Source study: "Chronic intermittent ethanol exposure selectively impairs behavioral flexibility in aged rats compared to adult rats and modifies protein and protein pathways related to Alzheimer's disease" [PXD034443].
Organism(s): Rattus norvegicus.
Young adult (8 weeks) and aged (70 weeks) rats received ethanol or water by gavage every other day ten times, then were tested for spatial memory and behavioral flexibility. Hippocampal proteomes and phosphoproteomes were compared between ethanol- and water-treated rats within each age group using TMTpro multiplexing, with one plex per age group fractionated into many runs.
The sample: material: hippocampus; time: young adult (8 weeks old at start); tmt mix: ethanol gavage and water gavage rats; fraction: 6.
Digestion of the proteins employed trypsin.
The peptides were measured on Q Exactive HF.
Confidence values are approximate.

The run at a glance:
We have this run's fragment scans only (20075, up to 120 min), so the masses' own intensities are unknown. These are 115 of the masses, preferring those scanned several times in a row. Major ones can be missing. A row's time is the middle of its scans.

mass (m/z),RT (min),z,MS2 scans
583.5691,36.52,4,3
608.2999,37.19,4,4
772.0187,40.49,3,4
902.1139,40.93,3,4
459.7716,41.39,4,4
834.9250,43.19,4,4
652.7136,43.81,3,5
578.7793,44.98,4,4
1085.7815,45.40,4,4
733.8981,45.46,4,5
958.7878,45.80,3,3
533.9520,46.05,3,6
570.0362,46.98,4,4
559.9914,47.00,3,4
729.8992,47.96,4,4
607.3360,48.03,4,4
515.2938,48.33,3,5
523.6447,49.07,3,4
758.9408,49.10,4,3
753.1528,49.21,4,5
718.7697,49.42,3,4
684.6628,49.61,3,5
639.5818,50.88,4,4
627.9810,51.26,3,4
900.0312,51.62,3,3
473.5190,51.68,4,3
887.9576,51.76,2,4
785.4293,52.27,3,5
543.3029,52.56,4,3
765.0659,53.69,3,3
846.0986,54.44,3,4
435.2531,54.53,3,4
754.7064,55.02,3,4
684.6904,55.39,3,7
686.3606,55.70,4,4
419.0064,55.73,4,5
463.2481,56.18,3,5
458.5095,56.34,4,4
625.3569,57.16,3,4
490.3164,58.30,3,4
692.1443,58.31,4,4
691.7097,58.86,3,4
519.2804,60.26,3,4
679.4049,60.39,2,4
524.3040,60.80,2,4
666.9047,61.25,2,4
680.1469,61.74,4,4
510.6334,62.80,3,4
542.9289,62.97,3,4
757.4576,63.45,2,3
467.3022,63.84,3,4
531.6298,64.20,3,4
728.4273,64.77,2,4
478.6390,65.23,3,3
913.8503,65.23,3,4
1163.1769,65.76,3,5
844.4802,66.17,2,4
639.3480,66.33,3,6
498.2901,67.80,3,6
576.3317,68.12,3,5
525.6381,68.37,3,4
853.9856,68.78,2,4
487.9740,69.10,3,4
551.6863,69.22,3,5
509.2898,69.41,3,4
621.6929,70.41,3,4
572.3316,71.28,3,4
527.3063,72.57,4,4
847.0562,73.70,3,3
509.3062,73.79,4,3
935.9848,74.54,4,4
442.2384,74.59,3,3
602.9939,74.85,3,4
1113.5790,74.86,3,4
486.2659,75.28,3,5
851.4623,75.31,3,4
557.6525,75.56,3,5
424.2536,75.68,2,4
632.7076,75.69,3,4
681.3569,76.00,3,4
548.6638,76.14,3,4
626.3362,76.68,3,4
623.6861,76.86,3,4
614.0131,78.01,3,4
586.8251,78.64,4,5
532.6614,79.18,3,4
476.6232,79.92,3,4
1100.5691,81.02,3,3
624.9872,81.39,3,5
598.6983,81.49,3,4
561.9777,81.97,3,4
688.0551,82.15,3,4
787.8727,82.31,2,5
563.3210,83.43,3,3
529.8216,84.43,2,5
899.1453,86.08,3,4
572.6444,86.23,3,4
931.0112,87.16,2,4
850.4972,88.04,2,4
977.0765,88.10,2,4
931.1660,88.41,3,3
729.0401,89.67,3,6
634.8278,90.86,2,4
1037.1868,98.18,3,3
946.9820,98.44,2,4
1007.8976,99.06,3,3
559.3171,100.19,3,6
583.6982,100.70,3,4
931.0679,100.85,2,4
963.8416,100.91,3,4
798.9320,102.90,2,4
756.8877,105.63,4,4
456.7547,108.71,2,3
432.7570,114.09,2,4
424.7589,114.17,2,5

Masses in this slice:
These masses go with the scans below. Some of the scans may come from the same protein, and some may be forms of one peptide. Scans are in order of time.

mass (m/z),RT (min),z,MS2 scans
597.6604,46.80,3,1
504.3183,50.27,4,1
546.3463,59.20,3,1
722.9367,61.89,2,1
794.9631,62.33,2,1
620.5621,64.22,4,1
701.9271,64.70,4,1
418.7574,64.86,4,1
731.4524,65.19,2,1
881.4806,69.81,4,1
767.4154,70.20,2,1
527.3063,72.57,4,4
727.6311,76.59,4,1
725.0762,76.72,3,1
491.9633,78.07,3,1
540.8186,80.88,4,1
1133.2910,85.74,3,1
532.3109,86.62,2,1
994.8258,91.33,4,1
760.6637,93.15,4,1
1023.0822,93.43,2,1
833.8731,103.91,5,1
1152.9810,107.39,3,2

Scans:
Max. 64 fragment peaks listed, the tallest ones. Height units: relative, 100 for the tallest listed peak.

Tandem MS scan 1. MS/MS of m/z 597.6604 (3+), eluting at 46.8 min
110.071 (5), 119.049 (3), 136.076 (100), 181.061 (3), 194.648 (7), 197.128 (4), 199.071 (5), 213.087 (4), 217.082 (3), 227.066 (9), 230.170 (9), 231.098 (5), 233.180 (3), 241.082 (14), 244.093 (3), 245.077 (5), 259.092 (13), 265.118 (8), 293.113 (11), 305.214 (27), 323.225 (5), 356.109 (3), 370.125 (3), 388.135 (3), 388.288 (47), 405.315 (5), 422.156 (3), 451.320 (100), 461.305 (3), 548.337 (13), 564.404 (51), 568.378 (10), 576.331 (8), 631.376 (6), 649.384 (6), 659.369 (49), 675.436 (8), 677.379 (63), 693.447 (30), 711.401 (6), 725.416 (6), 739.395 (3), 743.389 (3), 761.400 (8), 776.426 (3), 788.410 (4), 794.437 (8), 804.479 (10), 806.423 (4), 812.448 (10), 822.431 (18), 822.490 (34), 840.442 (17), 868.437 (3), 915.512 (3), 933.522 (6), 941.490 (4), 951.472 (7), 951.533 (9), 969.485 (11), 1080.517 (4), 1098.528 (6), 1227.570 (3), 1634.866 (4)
Peaks accounted for: 451.320: y1 | 564.404: y2 | 693.447: y3 | 822.490: y4 | 951.533: y5 | 245.077: b2 | 677.379: b3 | 840.442: b4 | 969.485: b5 | 1098.528: b6 | 1227.570: b7 | 675.436: y3-H2O | 804.479: y4-H2O | 933.522: y5-H2O | 227.066: b2-H2O | 659.369: b3-H2O | 822.431: b4-H2O | 951.472: b5-H2O | 1080.517: b6-H2O | 217.082: a2 | 649.384: a3 | 812.448: a4 | 941.490: a5 | 231.098: internal EE-CO | 241.082: internal EE-H2O | 259.092: internal EE | 265.118: internal YE-CO | 293.113: internal YE | 370.125: internal EEE-H2O | 388.135: internal EEE | 422.156: internal YEE | 548.337: internal DK(tmtpro) | 711.401: internal DK(tmtpro)Y | 725.416: internal K(tmtpro)YE | 136.076: immonium Y | 305.214: whole tag
Candidate sequences:
1. EDK(tmtpro)YEEEIK(tmtpro)	0.99
From: Tropomyosin alpha-3 chain (Tpm3, Q63610) (or a close relative)

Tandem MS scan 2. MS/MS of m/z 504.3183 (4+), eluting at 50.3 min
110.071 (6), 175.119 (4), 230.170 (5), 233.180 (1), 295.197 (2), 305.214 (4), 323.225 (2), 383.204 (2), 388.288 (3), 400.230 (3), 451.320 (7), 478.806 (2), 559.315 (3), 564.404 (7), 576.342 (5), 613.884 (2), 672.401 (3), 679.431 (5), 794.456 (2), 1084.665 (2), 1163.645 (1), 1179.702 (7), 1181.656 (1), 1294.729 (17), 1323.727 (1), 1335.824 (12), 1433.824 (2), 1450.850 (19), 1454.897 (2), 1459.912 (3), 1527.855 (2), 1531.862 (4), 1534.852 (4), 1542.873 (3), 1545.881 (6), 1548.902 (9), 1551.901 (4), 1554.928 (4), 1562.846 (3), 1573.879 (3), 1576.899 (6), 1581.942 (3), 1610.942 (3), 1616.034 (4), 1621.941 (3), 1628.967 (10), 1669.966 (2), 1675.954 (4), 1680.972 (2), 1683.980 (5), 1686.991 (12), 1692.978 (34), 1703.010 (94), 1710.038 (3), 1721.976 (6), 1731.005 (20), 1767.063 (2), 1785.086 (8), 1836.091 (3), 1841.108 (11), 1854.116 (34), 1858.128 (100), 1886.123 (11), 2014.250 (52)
Peaks accounted for: 451.320: y1 | 564.404: y2 | 679.431: y3 | 794.456: y4 | 613.884: y5++ | 576.342: b2 | 1335.824: b6 | 1450.850: b7 | 559.315: b2-NH3 | 672.401: b3-NH3 | 1433.824: b7-NH3 | 2014.250: p | 305.214: whole tag
Candidate sequences:
1. (tmtpro)-RDLVK(tmtpro)DDIK(tmtpro)	0.90
From: Ac1164 (Pdhx, Q7TQ85)

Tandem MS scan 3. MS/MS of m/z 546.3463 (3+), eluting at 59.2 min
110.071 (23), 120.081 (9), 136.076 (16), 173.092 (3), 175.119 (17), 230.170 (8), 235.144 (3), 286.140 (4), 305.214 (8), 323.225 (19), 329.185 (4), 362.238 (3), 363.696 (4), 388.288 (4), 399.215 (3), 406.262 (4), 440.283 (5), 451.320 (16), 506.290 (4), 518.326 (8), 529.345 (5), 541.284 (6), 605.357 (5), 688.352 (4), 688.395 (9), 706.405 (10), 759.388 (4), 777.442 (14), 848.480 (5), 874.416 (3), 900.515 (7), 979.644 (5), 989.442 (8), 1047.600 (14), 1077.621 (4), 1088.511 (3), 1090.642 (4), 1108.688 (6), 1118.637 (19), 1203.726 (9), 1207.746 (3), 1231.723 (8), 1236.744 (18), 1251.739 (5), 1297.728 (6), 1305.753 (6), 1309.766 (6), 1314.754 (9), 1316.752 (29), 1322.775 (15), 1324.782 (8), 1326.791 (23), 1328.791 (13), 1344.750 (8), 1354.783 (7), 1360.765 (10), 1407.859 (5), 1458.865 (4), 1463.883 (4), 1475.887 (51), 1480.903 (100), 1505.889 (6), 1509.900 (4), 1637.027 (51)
Peaks accounted for: 175.119: y1 | 529.345: y4 | 900.515: y7 | 979.644: b3 | 1108.688: b4 | 1236.744: b5 | 1637.027: p | 305.214: whole tag
Candidate sequences:
1. (tmtpro)-K(tmtpro)LEEQILR	0.90
From: PAXIP1-associated glutamate-rich protein 1 (Pagr1, Q5M865)

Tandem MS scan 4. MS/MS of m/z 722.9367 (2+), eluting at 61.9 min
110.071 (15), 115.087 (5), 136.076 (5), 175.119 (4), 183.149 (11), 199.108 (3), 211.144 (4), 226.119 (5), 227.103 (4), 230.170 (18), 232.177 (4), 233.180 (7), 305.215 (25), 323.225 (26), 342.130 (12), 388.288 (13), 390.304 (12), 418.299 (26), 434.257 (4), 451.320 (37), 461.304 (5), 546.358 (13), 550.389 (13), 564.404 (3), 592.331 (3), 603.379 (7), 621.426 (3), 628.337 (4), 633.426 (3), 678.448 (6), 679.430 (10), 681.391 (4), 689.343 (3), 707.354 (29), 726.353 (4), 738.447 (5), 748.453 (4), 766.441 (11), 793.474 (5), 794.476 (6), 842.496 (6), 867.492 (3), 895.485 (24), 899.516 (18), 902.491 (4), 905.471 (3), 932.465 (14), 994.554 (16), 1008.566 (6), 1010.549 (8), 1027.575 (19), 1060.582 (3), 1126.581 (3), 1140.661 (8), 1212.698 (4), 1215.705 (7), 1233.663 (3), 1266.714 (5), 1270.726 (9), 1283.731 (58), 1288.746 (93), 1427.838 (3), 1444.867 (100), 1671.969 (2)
Peaks accounted for: 451.320: y1 | 550.389: y2 | 679.430: y3 | 842.496: y4 | 899.516: y5 | 1027.575: y6 | 418.299: b1 | 546.358: b2 | 603.379: b3 | 766.441: b4 | 895.485: b5 | 994.554: b6 | 1010.549: y6-NH3 | 390.304: a1 | 738.447: a4 | 867.492: a5 | 1444.867: p | 136.076: immonium Y | 305.215: whole tag
Candidate sequences:
1. (tmtpro)-IQGYEVK(tmtpro)	0.99
From: Contactin-4 (Cntn4, Q62845)
Probably co-isolated: (tmtpro)-EASDPQPEDVDGGLK(tmtpro), charge 3, m/z 722.38; its peaks: 564.404: y2 | 592.331: b3 | 621.426: y3 | 678.448: y4 | 707.354: b4 | 793.474: y5 | 932.465: b6 | 1233.663: y9

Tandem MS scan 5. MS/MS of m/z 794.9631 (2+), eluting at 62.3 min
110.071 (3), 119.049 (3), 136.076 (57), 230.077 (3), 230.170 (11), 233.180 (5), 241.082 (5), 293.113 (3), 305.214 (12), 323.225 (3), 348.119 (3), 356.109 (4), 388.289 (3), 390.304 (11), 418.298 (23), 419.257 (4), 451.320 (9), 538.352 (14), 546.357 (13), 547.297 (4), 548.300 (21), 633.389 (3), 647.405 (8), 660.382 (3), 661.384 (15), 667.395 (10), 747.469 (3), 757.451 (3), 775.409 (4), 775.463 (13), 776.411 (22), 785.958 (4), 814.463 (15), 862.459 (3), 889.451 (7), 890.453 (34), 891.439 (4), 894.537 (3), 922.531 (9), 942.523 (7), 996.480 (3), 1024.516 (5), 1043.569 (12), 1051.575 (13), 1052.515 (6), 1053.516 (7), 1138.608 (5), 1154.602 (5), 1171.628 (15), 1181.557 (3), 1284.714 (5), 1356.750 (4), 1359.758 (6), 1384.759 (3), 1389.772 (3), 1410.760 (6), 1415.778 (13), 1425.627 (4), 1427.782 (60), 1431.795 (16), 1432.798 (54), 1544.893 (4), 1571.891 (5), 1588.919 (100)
Peaks accounted for: 451.320: y1 | 538.352: y2 | 667.395: y3 | 814.463: y4 | 942.523: y5 | 1043.569: y6 | 1171.628: y7 | 418.298: b1 | 546.357: b2 | 647.405: b3 | 775.463: b4 | 922.531: b5 | 1051.575: b6 | 1138.608: b7 | 1154.602: y7-NH3 | 757.451: b4-H2O | 390.304: a1 | 747.469: a4 | 894.537: a5 | 785.958: p-H2O++ | 1588.919: p | 305.214: whole tag
Candidate sequences:
1. (tmtpro)-IQTQFESK(tmtpro)	0.99
From: Guanine nucleotide-binding protein G(o) subunit alpha (Gnao1, P59215)

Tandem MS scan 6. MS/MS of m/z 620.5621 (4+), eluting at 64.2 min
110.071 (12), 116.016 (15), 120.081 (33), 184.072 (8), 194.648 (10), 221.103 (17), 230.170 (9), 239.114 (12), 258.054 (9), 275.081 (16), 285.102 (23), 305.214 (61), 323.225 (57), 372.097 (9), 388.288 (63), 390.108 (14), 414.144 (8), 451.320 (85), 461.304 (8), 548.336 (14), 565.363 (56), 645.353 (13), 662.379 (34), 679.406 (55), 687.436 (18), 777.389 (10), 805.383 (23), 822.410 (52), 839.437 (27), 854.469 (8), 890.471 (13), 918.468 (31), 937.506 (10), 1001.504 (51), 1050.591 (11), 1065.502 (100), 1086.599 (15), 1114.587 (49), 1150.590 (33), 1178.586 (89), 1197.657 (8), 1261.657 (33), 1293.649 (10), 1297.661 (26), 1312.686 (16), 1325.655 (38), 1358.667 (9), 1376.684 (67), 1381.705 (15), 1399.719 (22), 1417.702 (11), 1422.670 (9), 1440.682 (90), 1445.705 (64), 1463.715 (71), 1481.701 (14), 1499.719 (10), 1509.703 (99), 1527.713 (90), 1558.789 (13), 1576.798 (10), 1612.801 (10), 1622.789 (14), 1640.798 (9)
Peaks accounted for: 451.320: y1 | 565.363: y2 | 679.406: y3 | 839.437: y4 | 805.383: b4 | 918.468: b5 | 1065.502: b6 | 1178.586: b7 | 1325.655: b8 | 1440.682: b9 | 1527.713: b10 | 1640.798: b11 | 548.336: y2-NH3 | 662.379: y3-NH3 | 822.410: y4-NH3 | 854.469: b5-CH4SO | 1001.504: b6-CH4SO | 1114.587: b7-CH4SO | 1261.657: b8-CH4SO | 1376.684: b9-CH4SO | 1422.670: b9-H2O | 1463.715: b10-CH4SO | 1509.703: b10-H2O | 1576.798: b11-CH4SO | 1622.789: b11-H2O | 777.389: a4 | 890.471: a5 | 1150.590: a7 | 1297.661: a8 | 1499.719: a10 | 1612.801: a11 | 275.081: internal C(cam)N | 110.071: immonium H | 120.081: immonium F | 305.214: whole tag
Candidate sequences:
1. (tmtpro)-M(ox)HESLM(ox)LFDSIC(cam)NNK(tmtpro)	0.95
From: Guanine nucleotide-binding protein G(o) subunit alpha (Gnao1, P59215)

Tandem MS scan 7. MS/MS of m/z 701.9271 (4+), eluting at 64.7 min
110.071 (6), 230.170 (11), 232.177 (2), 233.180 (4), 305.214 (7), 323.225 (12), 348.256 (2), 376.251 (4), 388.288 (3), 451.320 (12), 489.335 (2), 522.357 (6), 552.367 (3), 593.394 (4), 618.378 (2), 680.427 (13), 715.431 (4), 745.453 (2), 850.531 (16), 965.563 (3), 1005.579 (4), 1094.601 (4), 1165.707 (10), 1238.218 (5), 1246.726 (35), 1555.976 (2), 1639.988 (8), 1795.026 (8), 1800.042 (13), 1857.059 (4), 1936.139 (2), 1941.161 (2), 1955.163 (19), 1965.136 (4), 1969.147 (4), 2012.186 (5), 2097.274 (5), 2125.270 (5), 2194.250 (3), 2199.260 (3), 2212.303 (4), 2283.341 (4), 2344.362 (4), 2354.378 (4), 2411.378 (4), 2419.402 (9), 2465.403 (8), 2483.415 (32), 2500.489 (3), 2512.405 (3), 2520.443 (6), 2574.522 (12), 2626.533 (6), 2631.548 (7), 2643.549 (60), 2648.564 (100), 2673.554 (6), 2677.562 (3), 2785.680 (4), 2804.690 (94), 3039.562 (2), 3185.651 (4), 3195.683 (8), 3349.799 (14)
Peaks accounted for: 451.320: y1 | 522.357: y2 | 593.394: y3 | 680.427: y4 | 850.531: y6 | 965.563: y7 | 1094.601: y8 | 1639.988: y10 | 376.251: b1 | 489.335: b2 | 618.378: b3 | 1165.707: b5 | 1955.163: b9 | 2012.186: b10 | 2125.270: b11 | 2212.303: b12 | 2283.341: b13 | 2354.378: b14 | 348.256: a1 | 2097.274: a11 | 2804.690: p | 305.214: whole tag
Candidate sequences:
1. (tmtpro)-AIEK(tmtpro)N(deam)LK(tmtpro)EDGISAAK(tmtpro)	0.99
From: Guanine nucleotide-binding protein G(o) subunit alpha (Gnao1, P59215)

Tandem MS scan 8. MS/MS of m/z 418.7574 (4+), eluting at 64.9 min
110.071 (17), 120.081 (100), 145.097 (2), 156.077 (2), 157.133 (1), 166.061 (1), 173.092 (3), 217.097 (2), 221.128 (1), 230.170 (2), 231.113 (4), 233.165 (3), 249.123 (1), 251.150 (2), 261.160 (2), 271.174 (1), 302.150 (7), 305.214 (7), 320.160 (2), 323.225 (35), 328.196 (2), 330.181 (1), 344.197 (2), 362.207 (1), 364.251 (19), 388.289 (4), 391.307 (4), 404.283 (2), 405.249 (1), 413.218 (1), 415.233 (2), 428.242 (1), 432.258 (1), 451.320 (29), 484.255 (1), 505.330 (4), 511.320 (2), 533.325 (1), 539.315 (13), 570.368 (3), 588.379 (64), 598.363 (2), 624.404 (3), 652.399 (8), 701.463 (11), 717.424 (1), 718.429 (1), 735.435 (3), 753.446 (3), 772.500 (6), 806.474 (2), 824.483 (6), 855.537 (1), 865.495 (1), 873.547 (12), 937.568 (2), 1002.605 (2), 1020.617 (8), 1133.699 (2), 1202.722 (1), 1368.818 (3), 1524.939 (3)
Peaks accounted for: 451.320: y1 | 588.379: y2 | 701.463: y3 | 772.500: y4 | 873.547: y5 | 1020.617: y6 | 1133.699: y7 | 539.315: b2 | 652.399: b3 | 570.368: y2-H2O | 855.537: y5-H2O | 1002.605: y6-H2O | 1202.722: y8-H2O | 511.320: a2 | 624.404: a3 | 145.097: internal TA-CO | 173.092: internal TA | 221.128: internal FT-CO | 231.113: internal FT-H2O | 233.165: internal LF-CO | 249.123: internal FT | 251.150: internal IH | 261.160: internal LF | 302.150: internal FTA-H2O | 320.160: internal FTA | 344.197: internal LFT-H2O | 362.207: internal LFT | 110.071: immonium H | 120.081: immonium F | 305.214: whole tag
Candidate sequences:
1. (tmtpro)-FSLFTAIHK(tmtpro)	0.99
From: GMP reductase (Gmpr2, A0A0G2JX25)

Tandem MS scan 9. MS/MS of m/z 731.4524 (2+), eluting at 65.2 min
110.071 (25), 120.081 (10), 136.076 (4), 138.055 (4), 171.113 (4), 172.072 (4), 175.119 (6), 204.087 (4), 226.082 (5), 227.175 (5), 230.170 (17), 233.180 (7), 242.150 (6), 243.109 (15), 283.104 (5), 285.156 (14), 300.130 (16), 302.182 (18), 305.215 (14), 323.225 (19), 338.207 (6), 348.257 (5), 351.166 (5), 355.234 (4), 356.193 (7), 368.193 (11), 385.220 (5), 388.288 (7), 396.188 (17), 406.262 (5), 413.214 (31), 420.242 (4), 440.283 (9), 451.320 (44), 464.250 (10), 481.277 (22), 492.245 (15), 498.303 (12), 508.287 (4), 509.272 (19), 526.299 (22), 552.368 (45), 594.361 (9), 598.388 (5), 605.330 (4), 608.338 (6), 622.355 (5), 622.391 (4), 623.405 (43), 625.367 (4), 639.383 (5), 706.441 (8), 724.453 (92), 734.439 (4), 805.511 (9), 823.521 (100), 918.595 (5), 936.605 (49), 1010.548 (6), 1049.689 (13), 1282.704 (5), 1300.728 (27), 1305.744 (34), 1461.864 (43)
Peaks accounted for: 451.320: y1 | 552.368: y2 | 623.405: y3 | 724.453: y4 | 823.521: y5 | 936.605: y6 | 1049.689: y7 | 171.113: b2 | 285.156: b3 | 413.214: b4 | 526.299: b5 | 639.383: b6 | 706.441: y4-H2O | 805.511: y5-H2O | 918.595: y6-H2O | 396.188: b4-NH3 | 508.287: b5-H2O | 509.272: b5-NH3 | 622.355: b6-NH3 | 385.220: a4 | 498.303: a5 | 172.072: internal GN | 227.175: internal LI | 242.150: internal QL | 243.109: internal NQ | 300.130: internal GNQ | 355.234: internal QLI | 356.193: internal NQL | 305.215: whole tag
Candidate sequences:
1. LGNQLIVTATK(tmtpro)	0.99
From: Family with sequence similarity 171, member A1 (Fam171a1, A0ABK0M7I5)

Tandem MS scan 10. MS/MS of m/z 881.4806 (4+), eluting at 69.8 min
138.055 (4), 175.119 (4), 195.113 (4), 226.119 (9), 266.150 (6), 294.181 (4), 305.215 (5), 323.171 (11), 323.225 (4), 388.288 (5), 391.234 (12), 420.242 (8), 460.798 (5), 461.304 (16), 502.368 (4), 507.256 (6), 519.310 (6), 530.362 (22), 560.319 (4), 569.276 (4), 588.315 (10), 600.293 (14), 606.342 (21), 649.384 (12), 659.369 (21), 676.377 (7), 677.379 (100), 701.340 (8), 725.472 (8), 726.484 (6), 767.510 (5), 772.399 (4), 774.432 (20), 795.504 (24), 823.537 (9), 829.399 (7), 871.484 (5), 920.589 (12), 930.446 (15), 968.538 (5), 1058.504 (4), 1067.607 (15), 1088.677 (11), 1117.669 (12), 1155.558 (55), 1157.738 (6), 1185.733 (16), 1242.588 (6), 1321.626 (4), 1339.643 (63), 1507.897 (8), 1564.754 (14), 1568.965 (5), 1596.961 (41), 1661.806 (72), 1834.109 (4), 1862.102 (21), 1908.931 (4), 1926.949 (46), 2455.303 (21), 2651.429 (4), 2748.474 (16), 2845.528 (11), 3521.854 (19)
Peaks accounted for: 175.119: y1 | 600.293: y5 | 701.340: y6 | 829.399: y7 | 930.446: y8 | 1058.504: y9 | 1155.558: y10 | 1242.588: y11 | 1339.643: y12 | 1564.754: y14 | 1661.806: y15 | 1926.949: y18 | 420.242: b1 | 519.310: b2 | 606.342: b3 | 677.379: b4 | 774.432: b5 | 871.484: b6 | 968.538: b7 | 1067.607: b8 | 1596.961: b10 | 1862.102: b13 | 569.276: y10-H2O++ | 1321.626: y12-H2O | 1908.931: y18-H2O | 659.369: b4-H2O | 649.384: a4 | 1568.965: a10 | 1834.109: a13 | 195.113: internal PP | 226.119: internal PQ | 266.150: internal APP | 294.181: internal PPV | 323.171: internal PPQ | 391.234: internal PPPV | 502.368: internal PK(tmtpro)-CO | 507.256: internal PPQPS | 530.362: internal PK(tmtpro) | 588.315: internal PPAPPQ | 726.484: internal PVPK(tmtpro) | 795.504: internal PK(tmtpro)PPA | 823.537: internal PPVPK(tmtpro) | 920.589: internal PPPVPK(tmtpro) | 305.215: whole tag
Candidate sequences:
1. (tmtpro)-DVSAPPPVPK(tmtpro)PPAPPQPSPQTQTPC(cam)PAR	0.99
From: Ac1164 (Pdhx, Q7TQ85)

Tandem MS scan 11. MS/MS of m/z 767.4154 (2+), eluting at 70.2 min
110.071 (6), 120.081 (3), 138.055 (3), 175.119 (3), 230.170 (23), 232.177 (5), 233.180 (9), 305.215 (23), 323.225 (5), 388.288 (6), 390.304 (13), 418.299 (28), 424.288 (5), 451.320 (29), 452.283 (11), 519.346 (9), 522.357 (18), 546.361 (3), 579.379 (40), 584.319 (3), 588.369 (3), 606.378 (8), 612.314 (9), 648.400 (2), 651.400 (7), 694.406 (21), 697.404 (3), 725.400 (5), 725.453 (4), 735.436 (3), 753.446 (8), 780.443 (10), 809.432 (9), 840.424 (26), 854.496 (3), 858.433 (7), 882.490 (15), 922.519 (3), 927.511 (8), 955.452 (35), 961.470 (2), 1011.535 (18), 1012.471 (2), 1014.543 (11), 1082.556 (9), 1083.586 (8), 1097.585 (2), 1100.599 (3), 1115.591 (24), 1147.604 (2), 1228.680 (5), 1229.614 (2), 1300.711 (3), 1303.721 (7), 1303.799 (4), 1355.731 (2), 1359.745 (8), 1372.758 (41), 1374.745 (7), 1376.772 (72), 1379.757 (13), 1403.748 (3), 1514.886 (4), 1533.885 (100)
Peaks accounted for: 451.320: y1 | 694.406: y3 | 1082.556: y7 | 452.283: b1 | 840.424: b5 | 424.288: a1 | 120.081: immonium F | 305.215: whole tag
Candidate sequences:
1. (tmtpro)-FDAAMNEK(tmtpro)	0.75
From: Dynein, axonemal, heavy chain 8 (Dnah8, F1MAM6), if the peptide is right
Probably co-isolated: (tmtpro)-ITSFEEAK(tmtpro), charge 2, m/z 766.94; its peaks: 519.346: b2 | 522.357: y2 | 606.378: b3 | 651.400: y3 | 753.446: b4 | 780.443: y4 | 882.490: b5 | 927.511: y5 | 1011.535: b6 | 1014.543: y6 | 1115.591: y7

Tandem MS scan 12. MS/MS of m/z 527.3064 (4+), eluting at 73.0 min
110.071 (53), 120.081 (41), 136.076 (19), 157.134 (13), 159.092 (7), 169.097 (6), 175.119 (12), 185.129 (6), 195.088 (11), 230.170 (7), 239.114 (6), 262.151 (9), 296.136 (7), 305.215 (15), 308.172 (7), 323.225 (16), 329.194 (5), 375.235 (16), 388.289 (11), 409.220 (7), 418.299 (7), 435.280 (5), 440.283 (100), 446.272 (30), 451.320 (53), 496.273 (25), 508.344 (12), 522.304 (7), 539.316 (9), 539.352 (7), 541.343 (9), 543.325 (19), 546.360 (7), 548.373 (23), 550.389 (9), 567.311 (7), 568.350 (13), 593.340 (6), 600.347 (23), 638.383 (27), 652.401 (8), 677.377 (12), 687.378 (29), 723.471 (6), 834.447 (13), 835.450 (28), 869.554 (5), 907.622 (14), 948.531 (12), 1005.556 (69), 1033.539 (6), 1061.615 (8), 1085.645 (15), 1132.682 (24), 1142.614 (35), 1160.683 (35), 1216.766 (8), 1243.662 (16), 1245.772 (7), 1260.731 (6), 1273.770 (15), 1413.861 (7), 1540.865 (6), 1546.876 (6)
Peaks accounted for: 175.119: y1 | 262.151: y2 | 375.235: y3 | 446.272: y4 | 543.325: y5 | 600.347: y6 | 687.378: y7 | 834.447: y8 | 638.383: b3 | 539.352: a2 | 296.136: internal THG | 308.172: internal HGI | 409.220: internal LTHG | 110.071: immonium H | 120.081: immonium F | 136.076: immonium Y | 305.215: whole tag
Candidate sequences:
1. (tmtpro)-VYAILTHGIFSGPAISR	0.99
From: Ribose-phosphate pyrophosphokinase 1 (Prps1, P60892) (or a close relative)

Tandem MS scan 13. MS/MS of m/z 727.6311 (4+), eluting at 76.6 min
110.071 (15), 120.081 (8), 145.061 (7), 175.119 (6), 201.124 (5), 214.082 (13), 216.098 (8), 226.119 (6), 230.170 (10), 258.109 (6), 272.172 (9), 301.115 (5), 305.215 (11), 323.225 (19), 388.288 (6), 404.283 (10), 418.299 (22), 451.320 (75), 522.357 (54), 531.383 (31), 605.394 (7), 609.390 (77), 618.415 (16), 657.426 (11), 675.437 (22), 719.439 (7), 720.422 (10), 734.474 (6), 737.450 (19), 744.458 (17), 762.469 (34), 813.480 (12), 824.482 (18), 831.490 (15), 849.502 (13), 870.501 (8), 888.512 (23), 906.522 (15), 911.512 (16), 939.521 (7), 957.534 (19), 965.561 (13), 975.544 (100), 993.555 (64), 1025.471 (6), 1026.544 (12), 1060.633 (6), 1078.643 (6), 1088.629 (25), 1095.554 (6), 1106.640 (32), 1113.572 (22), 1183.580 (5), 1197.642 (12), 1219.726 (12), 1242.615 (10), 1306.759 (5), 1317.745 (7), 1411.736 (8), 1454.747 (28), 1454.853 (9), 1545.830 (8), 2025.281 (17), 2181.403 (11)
Peaks accounted for: 451.320: y1 | 522.357: y2 | 609.390: y3 | 737.450: y4 | 824.482: y5 | 911.512: y6 | 1026.544: y7 | 1113.572: y8 | 1242.615: y9 | 418.299: b1 | 531.383: b2 | 618.415: b3 | 675.437: b4 | 762.469: b5 | 849.502: b6 | 906.522: b7 | 993.555: b8 | 1106.640: b9 | 1219.726: b10 | 1306.759: b11 | 719.439: y4-H2O | 720.422: y4-NH3 | 1095.554: y8-H2O | 657.426: b4-H2O | 744.458: b5-H2O | 831.490: b6-H2O | 888.512: b7-H2O | 975.544: b8-H2O | 1088.629: b9-H2O | 734.474: a5 | 965.561: a8 | 1078.643: a9 | 145.061: internal SG | 201.124: internal IS | 216.098: internal SQ | 258.109: internal QE | 305.215: whole tag
Candidate sequences:
1. (tmtpro)-IISGSSGSLLSSGSQESDSSQSAK(tmtpro)	0.99
From: FERM domain containing 4A (Frmd4a, A0A8I6AR03)

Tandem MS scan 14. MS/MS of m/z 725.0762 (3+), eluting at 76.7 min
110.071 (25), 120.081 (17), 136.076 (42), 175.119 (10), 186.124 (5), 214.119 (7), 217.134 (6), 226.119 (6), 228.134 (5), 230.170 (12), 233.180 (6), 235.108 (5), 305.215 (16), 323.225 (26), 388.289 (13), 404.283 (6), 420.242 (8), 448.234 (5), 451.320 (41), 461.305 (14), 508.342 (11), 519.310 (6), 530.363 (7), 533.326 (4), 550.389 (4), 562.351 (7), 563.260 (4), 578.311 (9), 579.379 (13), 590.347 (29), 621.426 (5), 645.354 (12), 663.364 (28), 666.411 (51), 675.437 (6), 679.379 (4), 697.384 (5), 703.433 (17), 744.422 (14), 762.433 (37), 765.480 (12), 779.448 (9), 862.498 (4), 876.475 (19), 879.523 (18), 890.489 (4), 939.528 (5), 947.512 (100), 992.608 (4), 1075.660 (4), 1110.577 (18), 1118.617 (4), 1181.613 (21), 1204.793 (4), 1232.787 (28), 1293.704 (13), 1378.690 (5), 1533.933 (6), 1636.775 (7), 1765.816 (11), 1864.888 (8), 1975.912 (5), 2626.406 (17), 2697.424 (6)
Peaks accounted for: 451.320: y1 | 579.379: y2 | 666.411: y3 | 765.480: y4 | 879.523: y5 | 992.608: y6 | 404.283: b1 | 519.310: b2 | 663.364: b4 | 762.433: b5 | 876.475: b6 | 947.512: b7 | 1110.577: b8 | 1181.613: b9 | 562.351: y2-NH3 | 862.498: y5-NH3 | 645.354: b4-H2O | 744.422: b5-H2O | 186.124: internal VN-CO | 214.119: internal VN | 228.134: internal IN | 235.108: internal AY | 136.076: immonium Y | 305.215: whole tag
Candidate sequences:
1. (tmtpro)-VDGSVNAYAINVSQK(tmtpro)	0.99
From: U4/U6.U5 small nuclear ribonucleoprotein 27 kDa protein (Snrnp27, A6IAY9)

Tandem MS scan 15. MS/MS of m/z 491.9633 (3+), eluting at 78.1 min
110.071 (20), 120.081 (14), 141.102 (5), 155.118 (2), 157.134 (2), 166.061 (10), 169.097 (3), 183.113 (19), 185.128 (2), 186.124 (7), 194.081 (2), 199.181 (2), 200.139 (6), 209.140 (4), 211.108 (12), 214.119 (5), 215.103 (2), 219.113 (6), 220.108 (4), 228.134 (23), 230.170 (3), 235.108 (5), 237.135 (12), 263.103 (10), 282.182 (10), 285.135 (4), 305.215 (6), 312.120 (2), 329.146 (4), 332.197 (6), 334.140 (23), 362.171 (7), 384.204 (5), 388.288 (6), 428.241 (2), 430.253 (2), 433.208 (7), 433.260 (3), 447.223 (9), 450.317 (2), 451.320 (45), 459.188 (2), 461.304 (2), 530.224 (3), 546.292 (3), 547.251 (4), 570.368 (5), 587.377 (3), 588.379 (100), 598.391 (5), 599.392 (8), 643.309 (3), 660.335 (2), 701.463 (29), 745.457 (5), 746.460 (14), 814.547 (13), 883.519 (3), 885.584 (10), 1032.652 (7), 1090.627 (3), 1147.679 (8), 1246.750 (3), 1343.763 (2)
Peaks accounted for: 451.320: y1 | 588.379: y2 | 701.463: y3 | 814.547: y4 | 885.584: y5 | 1032.652: y6 | 1147.679: y7 | 1246.750: y8 | 228.134: b2 | 660.335: b6 | 570.368: y2-H2O | 1343.763: y9-NH3 | 211.108: b2-NH3 | 643.309: b6-NH3 | 200.139: a2 | 157.134: internal AL-CO | 185.128: internal AL | 186.124: internal NV-CO | 214.119: internal NV | 215.103: internal VD | 219.113: internal FA | 235.108: internal DF-CO | 263.103: internal DF | 329.146: internal NVD | 332.197: internal FAL | 334.140: internal DFA | 362.171: internal VDF | 433.208: internal VDFA | 447.223: internal DFAL | 110.071: immonium H | 120.081: immonium F | 305.215: whole tag
Candidate sequences:
1. LNVDFALIHK(tmtpro)	0.99
From: Ribose-phosphate pyrophosphokinase 1 (Prps1, P60892)

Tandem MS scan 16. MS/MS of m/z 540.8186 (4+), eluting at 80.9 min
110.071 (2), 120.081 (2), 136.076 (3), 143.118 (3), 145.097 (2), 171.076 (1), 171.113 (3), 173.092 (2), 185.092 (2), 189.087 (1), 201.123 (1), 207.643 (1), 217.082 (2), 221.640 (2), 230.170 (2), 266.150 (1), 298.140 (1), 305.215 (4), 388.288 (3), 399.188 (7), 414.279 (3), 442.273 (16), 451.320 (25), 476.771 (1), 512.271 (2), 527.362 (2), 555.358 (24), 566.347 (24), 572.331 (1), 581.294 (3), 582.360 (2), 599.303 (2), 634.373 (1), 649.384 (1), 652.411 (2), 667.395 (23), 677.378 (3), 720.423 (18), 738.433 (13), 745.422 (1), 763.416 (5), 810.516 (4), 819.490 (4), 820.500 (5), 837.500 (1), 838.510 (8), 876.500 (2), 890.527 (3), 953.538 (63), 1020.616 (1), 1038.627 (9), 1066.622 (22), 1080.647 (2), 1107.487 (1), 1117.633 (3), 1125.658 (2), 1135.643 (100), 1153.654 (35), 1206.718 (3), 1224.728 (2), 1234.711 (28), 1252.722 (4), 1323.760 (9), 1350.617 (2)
Peaks accounted for: 451.320: y1 | 566.347: y2 | 667.395: y3 | 738.433: y4 | 837.500: y5 | 442.273: b1 | 221.640: b1++ | 555.358: b2 | 652.411: b3 | 838.510: b5 | 953.538: b6 | 1066.622: b7 | 1153.654: b8 | 1252.722: b9 | 1323.760: b10 | 649.384: y3-H2O | 720.423: y4-H2O | 819.490: y5-H2O | 890.527: y6-H2O | 820.500: b5-H2O | 1135.643: b8-H2O | 1234.711: b9-H2O | 414.279: a1 | 527.362: a2 | 810.516: a5 | 1038.627: a7 | 1125.658: a8 | 1224.728: a9 | 143.118: internal VA-CO | 145.097: internal AT-CO | 171.113: internal VA | 173.092: internal AT | 185.092: internal PS | 189.087: internal TD-CO | 201.123: internal IS | 217.082: internal TD | 399.188: internal PSVD | 512.271: internal PSVDI | 599.303: internal PSVDIS | 110.071: immonium H | 305.215: whole tag
Candidate sequences:
1. (tmtpro)-HLPSVDISVAVATDK(tmtpro)	0.99
From: Ac1164 (Pdhx, Q7TQ85)

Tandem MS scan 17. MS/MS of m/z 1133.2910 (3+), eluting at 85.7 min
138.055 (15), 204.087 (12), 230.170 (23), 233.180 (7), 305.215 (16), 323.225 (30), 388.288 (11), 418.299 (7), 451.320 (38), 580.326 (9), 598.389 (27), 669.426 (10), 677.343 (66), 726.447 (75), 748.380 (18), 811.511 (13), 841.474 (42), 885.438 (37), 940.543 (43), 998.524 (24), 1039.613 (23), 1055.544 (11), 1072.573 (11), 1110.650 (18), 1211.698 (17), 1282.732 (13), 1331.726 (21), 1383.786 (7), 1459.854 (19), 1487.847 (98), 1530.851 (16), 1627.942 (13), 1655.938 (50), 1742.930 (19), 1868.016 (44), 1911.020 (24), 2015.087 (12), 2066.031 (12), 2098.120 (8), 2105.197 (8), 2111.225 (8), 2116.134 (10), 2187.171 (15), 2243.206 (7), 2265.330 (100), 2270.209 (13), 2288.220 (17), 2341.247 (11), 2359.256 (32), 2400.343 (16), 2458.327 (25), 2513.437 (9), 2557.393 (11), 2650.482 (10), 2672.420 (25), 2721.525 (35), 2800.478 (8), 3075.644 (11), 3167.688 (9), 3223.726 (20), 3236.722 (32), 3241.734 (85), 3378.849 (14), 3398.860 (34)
Peaks accounted for: 451.320: y1 | 598.389: y2 | 2187.171: y13 | 418.299: b1 | 2800.478: b19 | 305.215: whole tag
Candidate sequences:
1. (tmtpro)-LLLHGFPEFWYSWRHQLREFK(tmtpro)	0.60
From: Epoxide hydrolase 4 (Ephx4, D3ZKP8), if the peptide is right

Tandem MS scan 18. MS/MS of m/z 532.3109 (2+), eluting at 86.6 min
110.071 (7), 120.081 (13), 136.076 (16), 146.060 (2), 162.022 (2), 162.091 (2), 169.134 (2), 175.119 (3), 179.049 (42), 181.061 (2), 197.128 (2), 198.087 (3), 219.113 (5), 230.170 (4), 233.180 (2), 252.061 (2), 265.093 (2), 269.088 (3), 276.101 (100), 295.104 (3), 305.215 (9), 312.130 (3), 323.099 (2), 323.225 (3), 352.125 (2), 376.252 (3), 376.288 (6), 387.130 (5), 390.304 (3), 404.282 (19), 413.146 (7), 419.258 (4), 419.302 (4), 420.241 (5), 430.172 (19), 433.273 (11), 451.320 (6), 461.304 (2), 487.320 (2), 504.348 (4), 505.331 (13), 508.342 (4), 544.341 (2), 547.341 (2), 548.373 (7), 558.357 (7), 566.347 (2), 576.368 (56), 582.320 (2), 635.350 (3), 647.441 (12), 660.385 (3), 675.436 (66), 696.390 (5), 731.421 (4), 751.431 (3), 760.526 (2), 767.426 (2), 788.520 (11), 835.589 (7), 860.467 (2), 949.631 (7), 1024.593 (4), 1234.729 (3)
Peaks accounted for: 179.049: y1 | 276.101: y2 | 404.282: b1 | 505.331: b2 | 576.368: b3 | 675.436: b4 | 788.520: b5 | 487.320: b2-H2O | 558.357: b3-H2O | 376.288: a1 | 548.373: a3 | 647.441: a4 | 760.526: a5 | 305.215: whole tag
Candidate sequences:
1. (tmtpro)-VTAVIPC(cam)	0.99
From: Ribose-phosphate pyrophosphokinase 1 (Prps1, P60892) (or a close relative)

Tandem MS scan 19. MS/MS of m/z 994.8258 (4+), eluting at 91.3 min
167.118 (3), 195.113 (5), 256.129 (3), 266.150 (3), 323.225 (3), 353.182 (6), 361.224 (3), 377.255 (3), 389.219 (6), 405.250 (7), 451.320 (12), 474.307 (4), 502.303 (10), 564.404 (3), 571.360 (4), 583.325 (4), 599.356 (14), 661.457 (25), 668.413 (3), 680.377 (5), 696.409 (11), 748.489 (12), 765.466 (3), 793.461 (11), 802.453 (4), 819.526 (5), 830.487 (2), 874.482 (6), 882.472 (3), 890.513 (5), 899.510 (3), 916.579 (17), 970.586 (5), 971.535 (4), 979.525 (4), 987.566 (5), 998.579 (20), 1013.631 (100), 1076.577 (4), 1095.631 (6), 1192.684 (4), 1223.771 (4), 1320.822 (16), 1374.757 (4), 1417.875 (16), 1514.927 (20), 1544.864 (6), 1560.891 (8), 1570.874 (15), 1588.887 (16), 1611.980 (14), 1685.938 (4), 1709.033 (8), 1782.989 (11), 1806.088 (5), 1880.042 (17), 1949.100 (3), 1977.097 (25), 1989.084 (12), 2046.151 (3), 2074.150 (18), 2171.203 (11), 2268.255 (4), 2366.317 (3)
Peaks accounted for: no ion series assigned
Candidate sequences: none found

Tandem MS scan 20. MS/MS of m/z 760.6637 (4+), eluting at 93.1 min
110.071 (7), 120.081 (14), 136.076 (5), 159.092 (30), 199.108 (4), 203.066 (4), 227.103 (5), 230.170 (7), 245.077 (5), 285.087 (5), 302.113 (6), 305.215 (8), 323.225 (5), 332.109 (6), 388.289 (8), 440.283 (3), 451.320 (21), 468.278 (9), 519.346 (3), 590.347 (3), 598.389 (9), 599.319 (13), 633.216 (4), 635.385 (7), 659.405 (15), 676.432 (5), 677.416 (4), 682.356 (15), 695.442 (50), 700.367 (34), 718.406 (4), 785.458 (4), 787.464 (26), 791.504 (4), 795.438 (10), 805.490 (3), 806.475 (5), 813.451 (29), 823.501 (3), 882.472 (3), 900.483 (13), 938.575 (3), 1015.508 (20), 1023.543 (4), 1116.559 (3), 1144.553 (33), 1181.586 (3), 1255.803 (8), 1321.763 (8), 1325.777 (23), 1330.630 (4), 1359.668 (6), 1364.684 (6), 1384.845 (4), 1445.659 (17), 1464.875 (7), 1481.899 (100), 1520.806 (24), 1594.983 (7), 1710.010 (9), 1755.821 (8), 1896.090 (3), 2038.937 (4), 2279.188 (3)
Peaks accounted for: 451.320: y1 | 598.389: y2 | 695.442: y3 | 823.501: y4 | 1255.803: y5 | 1384.845: y6 | 1481.899: y7 | 1594.983: y8 | 1710.010: y9 | 1896.090: y10 | 468.278: b1 | 599.319: b2 | 700.367: b3 | 813.451: b4 | 900.483: b5 | 1015.508: b6 | 1144.553: b7 | 1330.630: b8 | 1445.659: b9 | 805.490: y4-H2O | 806.475: y4-NH3 | 1464.875: y7-NH3 | 682.356: b3-H2O | 795.438: b4-H2O | 882.472: b5-H2O | 440.283: a1 | 785.458: a4 | 1116.559: a7 | 199.108: internal PE-CO | 203.066: internal SD | 227.103: internal PE | 245.077: internal DE | 302.113: internal WD | 332.109: internal SDE | 659.405: internal PEK(tmtpro) | 787.464: internal PEK(tmtpro)Q | 120.081: immonium F | 136.076: immonium Y | 159.092: immonium W | 305.215: whole tag
Candidate sequences:
1. (tmtpro)-YMTISDEWDIPEK(tmtpro)QPFK(tmtpro)	0.99
From: Eukaryotic translation initiation factor 3 subunit B (Eif3b, Q4G061)

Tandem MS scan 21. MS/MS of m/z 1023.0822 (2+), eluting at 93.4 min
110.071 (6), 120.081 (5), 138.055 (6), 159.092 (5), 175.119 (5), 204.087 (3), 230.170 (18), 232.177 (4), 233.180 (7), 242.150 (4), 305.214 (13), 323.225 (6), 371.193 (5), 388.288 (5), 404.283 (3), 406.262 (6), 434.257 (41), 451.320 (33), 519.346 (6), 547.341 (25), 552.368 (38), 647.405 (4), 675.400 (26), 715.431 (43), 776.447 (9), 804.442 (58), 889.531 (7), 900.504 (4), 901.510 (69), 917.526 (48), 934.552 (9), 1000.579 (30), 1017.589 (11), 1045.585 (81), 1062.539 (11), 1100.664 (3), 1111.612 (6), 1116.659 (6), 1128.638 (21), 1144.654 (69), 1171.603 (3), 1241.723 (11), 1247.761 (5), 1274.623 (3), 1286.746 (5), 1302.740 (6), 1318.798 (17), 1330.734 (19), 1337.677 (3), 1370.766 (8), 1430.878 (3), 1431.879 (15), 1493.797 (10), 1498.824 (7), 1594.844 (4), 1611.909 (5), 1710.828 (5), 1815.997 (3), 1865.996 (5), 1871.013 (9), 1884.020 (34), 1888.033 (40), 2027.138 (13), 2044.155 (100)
Peaks accounted for: 451.320: y1 | 552.368: y2 | 715.431: y3 | 901.510: y4 | 1000.579: y5 | 1128.638: y6 | 1241.723: y7 | 1370.766: y8 | 1498.824: y9 | 1611.909: y10 | 434.257: b1 | 547.341: b2 | 675.400: b3 | 804.442: b4 | 917.526: b5 | 1045.585: b6 | 1144.654: b7 | 1330.734: b8 | 1493.797: b9 | 1594.844: b10 | 1111.612: y6-NH3 | 900.504: b5-NH3 | 406.262: a1 | 519.346: a2 | 647.405: a3 | 776.447: a4 | 889.531: a5 | 1017.589: a6 | 1116.659: a7 | 1302.740: a8 | 242.150: internal IQ | 371.193: internal IQE | 159.092: immonium W | 305.214: whole tag
Candidate sequences:
1. (tmtpro)-EIQELQVWYTK(tmtpro)	0.99
From: Galactocerebrosidase (Galc, G3V6H1)

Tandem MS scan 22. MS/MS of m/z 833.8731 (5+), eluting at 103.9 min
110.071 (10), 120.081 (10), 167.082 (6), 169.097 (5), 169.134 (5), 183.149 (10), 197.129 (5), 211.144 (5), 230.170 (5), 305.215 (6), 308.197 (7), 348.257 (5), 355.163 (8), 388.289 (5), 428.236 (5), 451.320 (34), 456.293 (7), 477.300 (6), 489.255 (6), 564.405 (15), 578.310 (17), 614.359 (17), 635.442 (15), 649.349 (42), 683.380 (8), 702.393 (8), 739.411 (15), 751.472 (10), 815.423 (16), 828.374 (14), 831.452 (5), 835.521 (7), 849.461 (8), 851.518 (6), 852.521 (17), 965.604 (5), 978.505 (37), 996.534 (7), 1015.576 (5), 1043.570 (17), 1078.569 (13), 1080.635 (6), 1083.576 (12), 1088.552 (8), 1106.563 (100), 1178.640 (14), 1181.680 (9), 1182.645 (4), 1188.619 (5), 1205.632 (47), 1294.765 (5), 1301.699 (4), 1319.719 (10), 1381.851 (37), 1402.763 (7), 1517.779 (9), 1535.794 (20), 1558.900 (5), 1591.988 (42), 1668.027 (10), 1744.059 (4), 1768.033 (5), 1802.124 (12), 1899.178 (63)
Peaks accounted for: 456.293: y4 | 739.411: y7 | 1381.851: y10 | 1591.988: y12 | 1802.124: y14 | 1899.178: y15 | 578.310: b3 | 649.349: b4 | 1043.570: b8 | 815.423: b6-H2O | 1015.576: a8 | 308.197: internal PIP | 355.163: internal PAAD | 305.215: whole tag
Candidate sequences:
1. (tmtpro)-DSAAPSPIPAADSLSADPVVTPPLPLPLK(tmtpro)PGEPALR	0.90
From: peptidylprolyl isomerase (Fkbp15, A0A8I6A7U0)

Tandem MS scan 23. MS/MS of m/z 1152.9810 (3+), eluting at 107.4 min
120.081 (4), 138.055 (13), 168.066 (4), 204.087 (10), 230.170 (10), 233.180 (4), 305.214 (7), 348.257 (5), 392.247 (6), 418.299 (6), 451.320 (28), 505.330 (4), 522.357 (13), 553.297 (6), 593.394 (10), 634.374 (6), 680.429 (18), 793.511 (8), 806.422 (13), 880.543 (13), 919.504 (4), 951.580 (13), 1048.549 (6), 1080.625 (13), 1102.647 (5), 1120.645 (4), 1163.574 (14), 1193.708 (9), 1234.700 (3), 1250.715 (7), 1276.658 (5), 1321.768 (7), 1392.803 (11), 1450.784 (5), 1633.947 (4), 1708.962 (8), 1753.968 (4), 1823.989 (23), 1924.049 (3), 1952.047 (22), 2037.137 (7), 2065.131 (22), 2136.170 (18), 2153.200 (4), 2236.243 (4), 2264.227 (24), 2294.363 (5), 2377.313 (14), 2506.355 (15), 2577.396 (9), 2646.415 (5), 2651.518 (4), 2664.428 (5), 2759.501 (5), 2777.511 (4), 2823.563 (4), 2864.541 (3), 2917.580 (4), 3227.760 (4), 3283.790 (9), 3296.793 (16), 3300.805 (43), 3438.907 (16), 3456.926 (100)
Peaks accounted for: 451.320: y1 | 522.357: y2 | 593.394: y3 | 680.429: y4 | 793.511: y5 | 880.543: y6 | 951.580: y7 | 1080.625: y8 | 1193.708: y9 | 1321.768: y10 | 1392.803: y11 | 1633.947: y13 | 2294.363: y16 | 2651.518: y19 | 2823.563: y21 | 392.247: b1 | 505.330: b2 | 634.374: b3 | 806.422: b5 | 919.504: b6 | 1048.549: b7 | 1163.574: b8 | 1276.658: b9 | 1708.962: b10 | 1823.989: b11 | 1952.047: b12 | 2065.131: b13 | 2136.170: b14 | 2264.227: b15 | 2377.313: b16 | 2506.355: b17 | 2577.396: b18 | 2664.428: b19 | 2777.511: b20 | 2864.541: b21 | 2646.415: b19-H2O | 2759.501: b20-H2O | 2917.580: b22-H2O | 1924.049: a12 | 2037.137: a13 | 2236.243: a15 | 3456.926: p | 305.214: whole tag
Candidate sequences:
1. (tmtpro)-SLEGDLEDLK(tmtpro)DQIAQLEASLSAAK(tmtpro)	0.99
From: Lamin-B1 (Lmnb1, P70615)

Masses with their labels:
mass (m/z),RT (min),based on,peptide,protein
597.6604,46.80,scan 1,EDK(tmtpro)YEEEIK(tmtpro),Tpm3 (or a close relative)
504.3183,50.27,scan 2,(tmtpro)-RDLVK(tmtpro)DDIK(tmtpro),Pdhx
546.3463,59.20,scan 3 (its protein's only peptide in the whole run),(tmtpro)-K(tmtpro)LEEQILR,Pagr1 (rests on one peptide)
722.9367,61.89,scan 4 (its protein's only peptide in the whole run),(tmtpro)-IQGYEVK(tmtpro),Cntn4 (rests on one peptide)
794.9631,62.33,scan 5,(tmtpro)-IQTQFESK(tmtpro),Gnao1
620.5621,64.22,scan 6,(tmtpro)-M(ox)HESLM(ox)LFDSIC(cam)NNK(tmtpro),Gnao1
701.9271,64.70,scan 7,(tmtpro)-AIEK(tmtpro)N(deam)LK(tmtpro)EDGISAAK(tmtpro),Gnao1
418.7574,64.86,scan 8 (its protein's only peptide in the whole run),(tmtpro)-FSLFTAIHK(tmtpro),Gmpr2 (rests on one peptide)
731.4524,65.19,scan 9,LGNQLIVTATK(tmtpro),Fam171a1
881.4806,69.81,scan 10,(tmtpro)-DVSAPPPVPK(tmtpro)PPAPPQPSPQTQTPC(cam)PAR,Pdhx
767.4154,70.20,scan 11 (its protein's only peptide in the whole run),(tmtpro)-FDAAMNEK(tmtpro) (uncertain),"Dnah8, if the peptide is right (rests on one peptide)"
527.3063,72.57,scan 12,(tmtpro)-VYAILTHGIFSGPAISR,Prps1 (or a close relative)
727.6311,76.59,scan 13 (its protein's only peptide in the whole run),(tmtpro)-IISGSSGSLLSSGSQESDSSQSAK(tmtpro),Frmd4a (rests on one peptide)
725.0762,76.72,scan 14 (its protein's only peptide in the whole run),(tmtpro)-VDGSVNAYAINVSQK(tmtpro),Snrnp27 (rests on one peptide)
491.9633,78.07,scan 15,LNVDFALIHK(tmtpro),Prps1
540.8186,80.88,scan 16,(tmtpro)-HLPSVDISVAVATDK(tmtpro),Pdhx
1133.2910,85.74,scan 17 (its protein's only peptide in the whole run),(tmtpro)-LLLHGFPEFWYSWRHQLREFK(tmtpro) (uncertain),"Ephx4, if the peptide is right (rests on one peptide)"
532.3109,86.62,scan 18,(tmtpro)-VTAVIPC(cam),Prps1 (or a close relative)
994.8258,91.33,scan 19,unlabelled,-
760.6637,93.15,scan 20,(tmtpro)-YMTISDEWDIPEK(tmtpro)QPFK(tmtpro),Eif3b
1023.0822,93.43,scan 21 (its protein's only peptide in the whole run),(tmtpro)-EIQELQVWYTK(tmtpro),Galc (rests on one peptide)
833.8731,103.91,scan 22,(tmtpro)-DSAAPSPIPAADSLSADPVVTPPLPLPLK(tmtpro)PGEPALR,Fkbp15
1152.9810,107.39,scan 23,(tmtpro)-SLEGDLEDLK(tmtpro)DQIAQLEASLSAAK(tmtpro),Lmnb1

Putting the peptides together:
- Scans 2, 10 and 16: 3 peptides of Ac1164 (Pdhx, Q7TQ85). These scans cover residues 34-61, 304-312 and 344-358 of its 539 residues.
- Scans 5, 6 and 7: 3 peptides of Guanine nucleotide-binding protein G(o) subunit alpha (Gnao1, P59215). These scans cover residues 18-32, 244-258 and 304-311 of its 354 residues.
- Scans 12, 15 and 18: 3 peptides of Ribose-phosphate pyrophosphokinase 1 (Prps1, P60892). These scans cover residues 85-91, 185-194 and 244-260 of its 318 residues. 2 of the peptides could also come from a close relative.